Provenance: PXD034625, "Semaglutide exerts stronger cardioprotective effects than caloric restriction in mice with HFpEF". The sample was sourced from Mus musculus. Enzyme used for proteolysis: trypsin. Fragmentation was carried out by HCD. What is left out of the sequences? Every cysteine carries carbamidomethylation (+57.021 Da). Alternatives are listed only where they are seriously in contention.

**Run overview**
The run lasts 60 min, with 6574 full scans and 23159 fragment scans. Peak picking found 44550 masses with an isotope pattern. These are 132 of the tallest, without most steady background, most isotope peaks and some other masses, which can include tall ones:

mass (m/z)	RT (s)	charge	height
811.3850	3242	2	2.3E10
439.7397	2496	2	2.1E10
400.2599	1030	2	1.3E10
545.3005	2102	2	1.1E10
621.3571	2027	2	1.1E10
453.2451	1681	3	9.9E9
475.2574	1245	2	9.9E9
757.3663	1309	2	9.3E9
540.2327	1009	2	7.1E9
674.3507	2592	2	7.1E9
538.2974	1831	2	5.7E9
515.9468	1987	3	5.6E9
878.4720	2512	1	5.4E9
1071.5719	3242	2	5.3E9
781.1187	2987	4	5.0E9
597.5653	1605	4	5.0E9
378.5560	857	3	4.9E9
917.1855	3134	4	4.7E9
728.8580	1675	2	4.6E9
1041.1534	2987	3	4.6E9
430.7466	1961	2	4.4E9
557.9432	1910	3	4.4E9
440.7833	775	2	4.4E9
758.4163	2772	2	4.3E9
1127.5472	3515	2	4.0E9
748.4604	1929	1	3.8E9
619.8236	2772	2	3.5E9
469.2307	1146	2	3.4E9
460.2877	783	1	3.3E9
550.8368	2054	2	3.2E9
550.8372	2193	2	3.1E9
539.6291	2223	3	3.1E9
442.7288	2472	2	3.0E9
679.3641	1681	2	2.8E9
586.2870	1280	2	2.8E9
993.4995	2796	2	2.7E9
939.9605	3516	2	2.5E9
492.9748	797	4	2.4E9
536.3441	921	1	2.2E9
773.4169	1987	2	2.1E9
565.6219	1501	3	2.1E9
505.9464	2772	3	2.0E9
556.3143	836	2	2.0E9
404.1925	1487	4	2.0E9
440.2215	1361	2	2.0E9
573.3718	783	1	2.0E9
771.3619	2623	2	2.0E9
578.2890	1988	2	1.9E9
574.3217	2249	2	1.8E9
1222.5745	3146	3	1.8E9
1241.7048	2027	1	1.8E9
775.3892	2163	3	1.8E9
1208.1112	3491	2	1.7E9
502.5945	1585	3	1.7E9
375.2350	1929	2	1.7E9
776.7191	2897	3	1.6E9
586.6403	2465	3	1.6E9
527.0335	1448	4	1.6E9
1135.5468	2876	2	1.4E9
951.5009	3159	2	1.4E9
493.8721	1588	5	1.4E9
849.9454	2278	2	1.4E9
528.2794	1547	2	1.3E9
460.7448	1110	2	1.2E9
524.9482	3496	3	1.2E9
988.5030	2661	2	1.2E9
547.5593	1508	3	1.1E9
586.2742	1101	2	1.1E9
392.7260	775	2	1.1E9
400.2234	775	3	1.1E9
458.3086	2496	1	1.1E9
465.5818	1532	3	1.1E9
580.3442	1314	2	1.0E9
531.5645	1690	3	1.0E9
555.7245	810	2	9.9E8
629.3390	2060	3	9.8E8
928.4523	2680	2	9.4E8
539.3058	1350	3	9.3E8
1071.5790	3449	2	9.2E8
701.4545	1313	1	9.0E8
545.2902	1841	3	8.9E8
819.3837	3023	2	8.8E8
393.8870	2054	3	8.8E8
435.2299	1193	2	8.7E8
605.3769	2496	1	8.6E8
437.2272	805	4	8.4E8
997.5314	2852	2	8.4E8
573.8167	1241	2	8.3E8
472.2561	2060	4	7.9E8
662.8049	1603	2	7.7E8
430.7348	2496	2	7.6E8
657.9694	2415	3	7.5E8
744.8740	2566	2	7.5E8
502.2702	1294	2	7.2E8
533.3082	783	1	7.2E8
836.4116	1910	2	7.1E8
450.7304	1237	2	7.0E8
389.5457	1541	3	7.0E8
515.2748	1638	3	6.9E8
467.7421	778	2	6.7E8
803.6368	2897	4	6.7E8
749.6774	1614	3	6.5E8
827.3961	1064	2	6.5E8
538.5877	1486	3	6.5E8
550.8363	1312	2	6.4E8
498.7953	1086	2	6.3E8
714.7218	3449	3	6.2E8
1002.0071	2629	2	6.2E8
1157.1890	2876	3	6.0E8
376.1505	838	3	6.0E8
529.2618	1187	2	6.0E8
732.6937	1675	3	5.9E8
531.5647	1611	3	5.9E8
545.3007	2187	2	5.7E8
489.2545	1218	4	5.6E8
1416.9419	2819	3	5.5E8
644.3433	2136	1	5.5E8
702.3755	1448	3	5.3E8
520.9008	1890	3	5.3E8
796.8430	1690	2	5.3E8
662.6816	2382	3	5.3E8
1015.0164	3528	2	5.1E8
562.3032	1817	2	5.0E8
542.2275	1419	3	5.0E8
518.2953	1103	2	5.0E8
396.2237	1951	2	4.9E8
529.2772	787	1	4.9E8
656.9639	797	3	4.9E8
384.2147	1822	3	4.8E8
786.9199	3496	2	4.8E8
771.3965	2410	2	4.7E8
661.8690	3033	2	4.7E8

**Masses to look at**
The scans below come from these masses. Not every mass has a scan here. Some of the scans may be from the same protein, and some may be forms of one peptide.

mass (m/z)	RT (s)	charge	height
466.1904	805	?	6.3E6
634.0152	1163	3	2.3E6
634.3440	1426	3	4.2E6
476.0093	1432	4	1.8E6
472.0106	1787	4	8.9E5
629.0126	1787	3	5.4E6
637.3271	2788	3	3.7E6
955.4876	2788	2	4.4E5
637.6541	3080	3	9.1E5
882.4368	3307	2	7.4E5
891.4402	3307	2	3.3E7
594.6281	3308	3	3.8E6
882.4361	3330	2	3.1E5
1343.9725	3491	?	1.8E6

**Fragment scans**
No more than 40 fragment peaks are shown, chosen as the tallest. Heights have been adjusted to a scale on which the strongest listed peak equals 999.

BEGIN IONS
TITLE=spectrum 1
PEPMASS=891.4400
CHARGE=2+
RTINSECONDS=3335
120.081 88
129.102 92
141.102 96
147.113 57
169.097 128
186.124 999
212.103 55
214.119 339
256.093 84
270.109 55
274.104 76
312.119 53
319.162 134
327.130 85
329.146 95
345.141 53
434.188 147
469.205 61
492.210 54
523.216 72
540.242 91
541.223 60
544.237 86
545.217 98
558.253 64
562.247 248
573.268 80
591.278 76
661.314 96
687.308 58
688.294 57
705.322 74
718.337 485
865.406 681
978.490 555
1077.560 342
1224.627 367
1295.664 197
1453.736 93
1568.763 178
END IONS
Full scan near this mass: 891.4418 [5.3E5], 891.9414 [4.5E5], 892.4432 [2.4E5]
Plausible peptides:
* NVDGTAFVIFGVQDGDK - 0.99
Assignments:
- 120.081: imm. F
- 129.102: y1-H2O+
- 147.113: y1+
- 186.124: a2+
- 214.119: b2+
- 256.093: int. DGT-H2O
- 274.104: int. DGT
- 312.119: b3-NH3+
- 319.162: y3+
- 329.146: b3+
- 345.141: int. DGTA
- 434.188: y4+
- 469.205: b5-H2O+
- 540.242: b6-H2O+
- 541.223: b6-NH3+
- 544.237: y5-H2O+
- 545.217: y5-NH3+
- 558.253: b6+
- 562.247: y5+
- 661.314: y6+
- 687.308: b7-H2O+
- 688.294: b7-NH3+
- 705.322: b7+
- 718.337: y7+
- 865.406: y8+
- 978.490: y9+
- 1077.560: y10+
- 1224.627: y11+
- 1295.664: y12+
- 1453.736: y14+
- 1568.763: y15+

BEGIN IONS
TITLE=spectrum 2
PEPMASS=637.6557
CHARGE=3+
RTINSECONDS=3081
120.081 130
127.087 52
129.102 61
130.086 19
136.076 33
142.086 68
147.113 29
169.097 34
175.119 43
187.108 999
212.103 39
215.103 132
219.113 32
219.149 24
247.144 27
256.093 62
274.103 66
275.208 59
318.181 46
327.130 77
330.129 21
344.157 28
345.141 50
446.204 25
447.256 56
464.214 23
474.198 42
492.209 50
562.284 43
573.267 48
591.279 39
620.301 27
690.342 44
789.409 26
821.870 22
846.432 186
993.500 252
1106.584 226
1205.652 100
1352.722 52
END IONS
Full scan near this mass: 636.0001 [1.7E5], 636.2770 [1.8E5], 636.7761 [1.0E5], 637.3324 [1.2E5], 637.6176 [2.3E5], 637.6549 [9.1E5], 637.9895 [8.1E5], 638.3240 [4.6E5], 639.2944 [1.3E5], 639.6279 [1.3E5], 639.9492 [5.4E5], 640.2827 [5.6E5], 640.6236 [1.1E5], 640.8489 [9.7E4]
Plausible peptides:
* N(deam)VDGTAFVIFGVQDGDKK - 0.95
Assignments:
- 120.081: imm. F
- 129.102: y1-H2O+
- 130.086: y1-NH3+
- 147.113: y1+
- 187.108: a2+
- 215.103: b2+
- 219.113: int. AF
- 219.149: int. FV-CO
- 247.144: int. FV
- 256.093: int. DGT-H2O
- 274.103: int. DGT
- 275.208: y2+
- 318.181: int. AFV
- 330.129: b3+
- 345.141: int. DGTA
- 447.256: y4+
- 562.284: y5+
- 690.342: y6+
- 789.409: y7+
- 846.432: y8+
- 993.500: y9+
- 1106.584: y10+
- 1205.652: y11+
- 1352.722: y12+

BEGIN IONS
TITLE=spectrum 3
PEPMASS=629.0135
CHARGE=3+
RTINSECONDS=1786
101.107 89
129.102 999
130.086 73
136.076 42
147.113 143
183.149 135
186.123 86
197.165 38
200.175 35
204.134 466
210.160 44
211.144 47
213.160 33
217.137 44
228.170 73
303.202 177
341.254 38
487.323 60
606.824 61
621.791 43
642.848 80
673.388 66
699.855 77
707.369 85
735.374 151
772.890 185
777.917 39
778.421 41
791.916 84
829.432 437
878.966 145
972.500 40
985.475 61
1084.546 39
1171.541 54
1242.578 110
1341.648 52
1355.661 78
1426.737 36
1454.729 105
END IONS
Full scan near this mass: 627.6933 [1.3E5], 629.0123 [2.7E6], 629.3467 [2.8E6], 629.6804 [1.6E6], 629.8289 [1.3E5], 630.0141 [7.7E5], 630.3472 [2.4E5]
Plausible peptides:
* KVLMEGVRPSN(deam)ADALVGK - 0.95
Assignments:
- 101.107: a1+
- 129.102: y1-H2O+
- 130.086: y1-NH3+
- 147.113: y1+
- 186.123: y2-H2O+
- 200.175: a2+
- 204.134: y2+
- 210.160: b2-H2O+
- 211.144: b2-NH3+
- 213.160: int. VL
- 228.170: b2+
- 303.202: y3+
- 341.254: b3+
- 487.323: y5+
- 606.824: b11++
- 642.848: y13++
- 673.388: y7+
- 699.855: b13++
- 707.369: y14++
- 735.374: b14++
- 772.890: y15++
- 791.916: b15++
- 829.432: y16++
- 878.966: y17++
- 972.500: y10+

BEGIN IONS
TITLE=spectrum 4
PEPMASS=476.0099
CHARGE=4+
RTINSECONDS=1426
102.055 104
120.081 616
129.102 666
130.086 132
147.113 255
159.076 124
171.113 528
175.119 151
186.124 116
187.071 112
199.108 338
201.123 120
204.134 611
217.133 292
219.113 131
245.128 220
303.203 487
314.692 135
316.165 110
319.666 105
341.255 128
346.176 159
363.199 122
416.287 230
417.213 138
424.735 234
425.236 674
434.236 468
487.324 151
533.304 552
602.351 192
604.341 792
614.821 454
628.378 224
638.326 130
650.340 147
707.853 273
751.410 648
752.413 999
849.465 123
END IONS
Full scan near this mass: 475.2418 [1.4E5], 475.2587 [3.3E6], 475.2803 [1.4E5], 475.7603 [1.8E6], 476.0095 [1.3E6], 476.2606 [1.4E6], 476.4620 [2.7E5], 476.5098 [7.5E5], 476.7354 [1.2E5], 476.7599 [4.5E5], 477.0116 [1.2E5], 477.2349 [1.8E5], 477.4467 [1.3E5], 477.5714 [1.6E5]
Relative to scan 3, the neutral mass is about 15.99 Da heavier. Recurring here: that scan's b3+, y1+, y2+, y3+ and y5+. Moved by the same mass, divided by the ion's charge: that scan's b11++ to 614.821, b13++ to 707.853.
Plausible peptides:
* KVLM(ox)EGVRPSN(deam)ADALVGK - 0.70
* KVLMEGVRP(ox)SN(deam)ADALVGK - 0.10
* another sequence or form - 0.20
Assignments for the first candidate:
- 102.055: imm. E
- 129.102: y1-H2O+
- 130.086: y1-NH3+
- 147.113: y1+
- 186.124: y2-H2O+
- 204.134: y2+
- 303.203: y3+
- 341.255: b3+
- 416.287: y4+
- 487.324: y5+
- 602.351: y6+
- 614.821: b11++
- 650.340: b12++
- 707.853: b13++

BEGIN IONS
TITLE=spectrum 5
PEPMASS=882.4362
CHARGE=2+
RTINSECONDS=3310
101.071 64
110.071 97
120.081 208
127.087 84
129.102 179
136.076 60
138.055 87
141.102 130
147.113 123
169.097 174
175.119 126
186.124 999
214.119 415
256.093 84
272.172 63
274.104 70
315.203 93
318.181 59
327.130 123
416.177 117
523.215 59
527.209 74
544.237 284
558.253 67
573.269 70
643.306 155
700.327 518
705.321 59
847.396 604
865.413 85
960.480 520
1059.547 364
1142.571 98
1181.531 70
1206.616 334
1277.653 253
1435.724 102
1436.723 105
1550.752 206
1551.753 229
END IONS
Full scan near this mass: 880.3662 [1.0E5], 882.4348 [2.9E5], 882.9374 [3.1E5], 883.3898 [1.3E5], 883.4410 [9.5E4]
Relative to scan 1, the neutral mass is about 18.01 Da lighter. Shared peaks include scan 1's b2+, b6+, b7+ and y1+. Moved by the same mass: scan 1's y4+ to 416.177, y5+ to 544.237, y6+ to 643.306, y7+ to 700.327, y8+ to 847.396.
Plausible peptides:
* NVDGTAFVIFGVQD(-h2o)GDK - 0.50
* NVDGTAFVIFGVQDGD(-h2o)K - 0.40
Assignments for the first candidate:
- 101.071: imm. Q
- 120.081: imm. F
- 129.102: y1-H2O+
- 147.113: y1+
- 186.124: a2+
- 214.119: b2+
- 256.093: int. DGT-H2O
- 274.104: int. DGT
- 318.181: int. AFV
- 416.177: y4+
- 527.209: y5-NH3+
- 544.237: y5+
- 558.253: b6+
- 643.306: y6+
- 700.327: y7+
- 705.321: b7+
- 847.396: y8+
- 960.480: y9+
- 1059.547: y10+
- 1206.616: y11+
- 1277.653: y12+
- 1435.724: y14+
- 1436.723: y14+ isotope
- 1550.752: y15+
- 1551.753: y15+ isotope

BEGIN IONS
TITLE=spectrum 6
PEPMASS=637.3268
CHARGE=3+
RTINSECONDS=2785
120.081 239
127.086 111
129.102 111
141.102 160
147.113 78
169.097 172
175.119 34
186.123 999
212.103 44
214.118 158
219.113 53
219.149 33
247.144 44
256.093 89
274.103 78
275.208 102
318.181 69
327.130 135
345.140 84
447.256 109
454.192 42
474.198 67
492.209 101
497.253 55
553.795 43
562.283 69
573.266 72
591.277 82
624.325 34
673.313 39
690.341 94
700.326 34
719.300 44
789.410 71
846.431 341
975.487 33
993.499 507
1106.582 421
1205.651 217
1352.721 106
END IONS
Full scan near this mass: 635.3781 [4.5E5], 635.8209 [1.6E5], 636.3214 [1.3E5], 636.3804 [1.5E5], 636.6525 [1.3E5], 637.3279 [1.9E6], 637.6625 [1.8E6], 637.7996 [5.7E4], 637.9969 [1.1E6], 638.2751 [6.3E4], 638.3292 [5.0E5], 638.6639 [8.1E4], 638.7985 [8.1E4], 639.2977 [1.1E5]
Relative to scan 2, this peptide measures about 0.99 Da lighter. Recurring here: scan 2's y5+, y6+, y7+, y8+, y9+, y10+, y11+ and y12+. Shifted by that mass: scan 2's b2+ to 214.118.
Plausible peptides:
* NVDGTAFVIFGVQDGDKK - 0.99
Assignments:
- 120.081: imm. F
- 129.102: y1-H2O+
- 147.113: y1+
- 186.123: a2+
- 214.118: b2+
- 219.113: int. AF
- 219.149: int. FV-CO
- 247.144: int. FV
- 256.093: int. DGT-H2O
- 274.103: int. DGT
- 275.208: y2+
- 318.181: int. AFV
- 345.140: int. DGTA
- 447.256: y4+
- 497.253: y9++
- 553.795: y10++
- 562.283: y5+
- 673.313: y6-NH3+
- 690.341: y6+
- 789.410: y7+
- 846.431: y8+
- 975.487: y9-H2O+
- 993.499: y9+
- 1106.582: y10+
- 1205.651: y11+
- 1352.721: y12+

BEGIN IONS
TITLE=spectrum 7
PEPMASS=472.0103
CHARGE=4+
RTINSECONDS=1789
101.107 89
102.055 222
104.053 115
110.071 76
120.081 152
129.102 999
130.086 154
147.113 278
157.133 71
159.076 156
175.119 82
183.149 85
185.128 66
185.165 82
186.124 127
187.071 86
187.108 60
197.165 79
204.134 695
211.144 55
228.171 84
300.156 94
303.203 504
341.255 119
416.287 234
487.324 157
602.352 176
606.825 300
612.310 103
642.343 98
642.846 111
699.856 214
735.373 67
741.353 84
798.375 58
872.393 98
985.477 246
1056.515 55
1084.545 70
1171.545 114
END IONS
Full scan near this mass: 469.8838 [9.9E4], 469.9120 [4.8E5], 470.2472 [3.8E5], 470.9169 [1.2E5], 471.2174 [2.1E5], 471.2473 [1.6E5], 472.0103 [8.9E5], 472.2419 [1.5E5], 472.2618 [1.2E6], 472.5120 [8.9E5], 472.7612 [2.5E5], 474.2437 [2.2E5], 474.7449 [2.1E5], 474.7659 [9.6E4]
Same neutral mass as scan 3, at another charge and at about the same time. Shared peaks include that scan's b11++, b13++, b14++, y1+, y2+, y3+, y5+ and y13++.
Plausible peptides:
* KVLMEGVRPSN(deam)ADALVGK - 0.90
Assignments:
- 101.107: a1+
- 102.055: imm. E
- 104.053: imm. M
- 129.102: y1-H2O+
- 130.086: y1-NH3+
- 147.113: y1+
- 157.133: int. AL-CO
- 159.076: int. EG-CO
- 185.128: int. AL
- 186.124: y2-H2O+
- 187.071: int. EG
- 187.108: y2-NH3+
- 204.134: y2+
- 211.144: b2-NH3+
- 228.171: b2+
- 300.156: int. DAL
- 303.203: y3+
- 341.255: b3+
- 416.287: y4+
- 487.324: y5+
- 602.352: y6+
- 606.825: b11++
- 642.343: b12++
- 642.846: y13++
- 699.856: b13++
- 735.373: b14++

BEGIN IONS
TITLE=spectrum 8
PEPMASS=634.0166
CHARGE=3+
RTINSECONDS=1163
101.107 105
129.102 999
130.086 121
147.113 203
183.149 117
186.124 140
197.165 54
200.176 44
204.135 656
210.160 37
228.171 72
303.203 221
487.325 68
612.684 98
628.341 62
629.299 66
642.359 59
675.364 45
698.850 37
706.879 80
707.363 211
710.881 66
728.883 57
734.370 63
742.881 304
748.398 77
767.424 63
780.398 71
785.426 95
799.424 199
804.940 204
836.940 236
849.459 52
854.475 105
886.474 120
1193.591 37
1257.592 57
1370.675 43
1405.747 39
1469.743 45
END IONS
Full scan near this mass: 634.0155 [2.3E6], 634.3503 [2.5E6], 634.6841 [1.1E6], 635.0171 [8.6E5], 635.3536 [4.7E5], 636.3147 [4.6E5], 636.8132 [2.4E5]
Relative to scan 3, this peptide measures about 15.01 Da heavier. The peaks in common include scan 3's b2+, y1+, y2+, y3+ and y5+. Moved by the same mass, divided by the ion's charge: scan 3's b13++ to 707.363, b14++ to 742.881, b15++ to 799.424, y15++ to 780.398, y16++ to 836.940.
Plausible peptides:
* KVLM(ox)EGVRPSNADALVGK - 0.99
Assignments:
- 101.107: a1+
- 129.102: y1-H2O+
- 130.086: y1-NH3+
- 147.113: y1+
- 186.124: y2-H2O+
- 200.176: a2+
- 204.135: y2+
- 210.160: b2-H2O+
- 228.171: b2+
- 303.203: y3+
- 487.325: y5+
- 612.684: p-CH4SO+++
- 628.341: p-NH3+++
- 642.359: y13++
- 698.850: b13-NH3++
- 706.879: y14++
- 707.363: b13++
- 734.370: b14-NH3++
- 742.881: b14++
- 748.398: y15-CH4SO++
- 780.398: y15++
- 799.424: b15++
- 804.940: y16-CH4SO++
- 836.940: y16++
- 854.475: y17-CH4SO++
- 886.474: y17++

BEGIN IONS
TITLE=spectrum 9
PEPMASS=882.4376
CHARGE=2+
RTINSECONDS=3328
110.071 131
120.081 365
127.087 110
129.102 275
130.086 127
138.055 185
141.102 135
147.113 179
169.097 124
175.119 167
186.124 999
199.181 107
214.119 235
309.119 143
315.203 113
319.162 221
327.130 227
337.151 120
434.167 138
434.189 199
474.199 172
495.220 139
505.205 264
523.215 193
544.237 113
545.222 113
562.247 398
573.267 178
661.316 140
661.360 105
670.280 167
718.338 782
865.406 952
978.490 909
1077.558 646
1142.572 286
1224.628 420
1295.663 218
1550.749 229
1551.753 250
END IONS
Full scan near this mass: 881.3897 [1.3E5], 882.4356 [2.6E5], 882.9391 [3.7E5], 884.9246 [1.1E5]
Compared with scan 1, this peptide measures about 18.00 Da lighter. The peaks in common include scan 1's y5+, y6+, y7+, y8+, y9+, y10+, y11+ and y12+. Shifted by that mass: scan 1's y15+ to 1550.749.
Plausible peptides:
* NVD(-h2o)GTAFVIFGVQDGDK - 0.50
* NVDGT(-h2o)AFVIFGVQDGDK - 0.35
Assignments for the first candidate:
- 120.081: imm. F
- 129.102: y1-H2O+
- 130.086: y1-NH3+
- 147.113: y1+
- 186.124: a2+
- 214.119: b2+
- 319.162: y3+
- 327.130: int. D(-h2o)GTA
- 434.189: y4+
- 523.215: b6-NH3+
- 544.237: y5-H2O+
- 545.222: y5-NH3+
- 562.247: y5+
- 661.316: y6+
- 670.280: b7-NH3+
- 718.338: y7+
- 865.406: y8+
- 978.490: y9+
- 1077.558: y10+
- 1224.628: y11+
- 1295.663: y12+
- 1550.749: y15+
- 1551.753: y15+ isotope

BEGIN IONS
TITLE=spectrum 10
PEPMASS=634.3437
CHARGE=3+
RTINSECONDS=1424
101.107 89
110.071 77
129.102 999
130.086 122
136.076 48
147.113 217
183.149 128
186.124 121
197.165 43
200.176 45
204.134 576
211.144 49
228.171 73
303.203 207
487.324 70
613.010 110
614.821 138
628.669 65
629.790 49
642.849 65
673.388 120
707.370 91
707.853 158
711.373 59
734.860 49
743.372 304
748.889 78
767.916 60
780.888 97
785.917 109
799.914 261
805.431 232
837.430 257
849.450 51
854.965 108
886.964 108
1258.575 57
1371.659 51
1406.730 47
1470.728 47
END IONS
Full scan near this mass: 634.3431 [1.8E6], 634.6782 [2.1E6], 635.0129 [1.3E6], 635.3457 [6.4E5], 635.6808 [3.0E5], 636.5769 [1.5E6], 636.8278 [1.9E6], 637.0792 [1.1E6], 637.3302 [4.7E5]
Against scan 8, the neutral mass is about 0.98 Da heavier. Shared peaks include scan 8's b2+, y1+, y2+, y3+ and y5+. Shifted by that mass, divided by the ion's charge: scan 8's b13++ to 707.853, b14++ to 743.372, b15++ to 799.914, y13++ to 642.849, y14++ to 707.370.
Plausible peptides:
* KVLM(ox)EGVRPSN(deam)ADALVGK - 0.95
Assignments:
- 101.107: a1+
- 129.102: y1-H2O+
- 130.086: y1-NH3+
- 147.113: y1+
- 186.124: y2-H2O+
- 200.176: a2+
- 204.134: y2+
- 211.144: b2-NH3+
- 228.171: b2+
- 303.203: y3+
- 487.324: y5+
- 613.010: p-CH4SO+++
- 614.821: b11++
- 628.669: p-NH3+++
- 642.849: y13++
- 673.388: y7+
- 707.370: y14++
- 707.853: b13++
- 734.860: b14-NH3++
- 743.372: b14++
- 748.889: y15-CH4SO++
- 780.888: y15++
- 799.914: b15++
- 805.431: y16-CH4SO++
- 837.430: y16++
- 849.450: b16++
- 854.965: y17-CH4SO++
- 886.964: y17++

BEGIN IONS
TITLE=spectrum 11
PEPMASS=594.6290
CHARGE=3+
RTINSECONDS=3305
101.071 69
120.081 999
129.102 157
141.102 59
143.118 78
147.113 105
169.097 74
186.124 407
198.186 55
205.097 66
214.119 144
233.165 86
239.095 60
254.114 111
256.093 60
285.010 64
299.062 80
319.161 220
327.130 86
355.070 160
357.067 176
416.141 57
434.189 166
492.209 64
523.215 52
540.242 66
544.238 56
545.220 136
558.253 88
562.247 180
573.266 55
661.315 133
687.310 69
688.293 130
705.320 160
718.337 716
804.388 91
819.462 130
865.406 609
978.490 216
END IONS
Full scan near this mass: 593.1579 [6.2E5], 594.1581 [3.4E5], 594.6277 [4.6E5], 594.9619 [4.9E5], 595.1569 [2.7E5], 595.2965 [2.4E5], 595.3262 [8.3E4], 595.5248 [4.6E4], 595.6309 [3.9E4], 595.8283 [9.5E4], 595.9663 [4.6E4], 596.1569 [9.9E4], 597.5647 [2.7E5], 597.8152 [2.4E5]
The same neutral mass as scan 1, at another charge and at about the same time. Recurring here: scan 1's y1+, y3+, y4+, y5+, y6+, y7+, y8+ and y9+.
Plausible peptides:
* NVDGTAFVIFGVQDGDK - 0.99
Assignments:
- 101.071: imm. Q
- 120.081: imm. F
- 129.102: y1-H2O+
- 147.113: y1+
- 186.124: a2+
- 205.097: int. FG
- 214.119: b2+
- 319.161: y3+
- 416.141: int. QDGD
- 434.189: y4+
- 540.242: b6-H2O+
- 544.238: y5-H2O+
- 545.220: y5-NH3+
- 558.253: b6+
- 562.247: y5+
- 661.315: y6+
- 687.310: b7-H2O+
- 688.293: b7-NH3+
- 705.320: b7+
- 718.337: y7+
- 804.388: b8+
- 865.406: y8+
- 978.490: y9+

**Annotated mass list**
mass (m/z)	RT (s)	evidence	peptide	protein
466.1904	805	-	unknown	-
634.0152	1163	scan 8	KVLM(ox)EGVRPSNADALVGK	C3
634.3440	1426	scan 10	KVLM(ox)EGVRPSN(deam)ADALVGK	C3
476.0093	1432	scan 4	KVLM(ox)EGVRPSN(deam)ADALVGK (uncertain)	C3, if the peptide is right
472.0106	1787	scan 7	KVLMEGVRPSN(deam)ADALVGK	C3
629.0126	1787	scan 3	KVLMEGVRPSN(deam)ADALVGK	C3
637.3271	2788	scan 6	NVDGTAFVIFGVQDGDKK	C3
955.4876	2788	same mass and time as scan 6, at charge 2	NVDGTAFVIFGVQDGDKK	C3
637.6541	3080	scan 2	N(deam)VDGTAFVIFGVQDGDKK	C3
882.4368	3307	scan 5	NVDGTAFVIFGVQD(-h2o)GDK (site uncertain)	C3
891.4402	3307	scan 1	NVDGTAFVIFGVQDGDK	C3
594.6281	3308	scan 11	NVDGTAFVIFGVQDGDK	C3
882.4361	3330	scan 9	NVD(-h2o)GTAFVIFGVQDGDK (site uncertain)	C3
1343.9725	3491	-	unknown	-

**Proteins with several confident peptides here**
- Scans 1, 2, 3, 5, 6, 7, 8, 9, 10 and 11: 3 peptides of Complement C3 (C3, P01027). These scans cover residues 265-282 and 306-323 of its 1663 residues. Scan 4 may belong here too.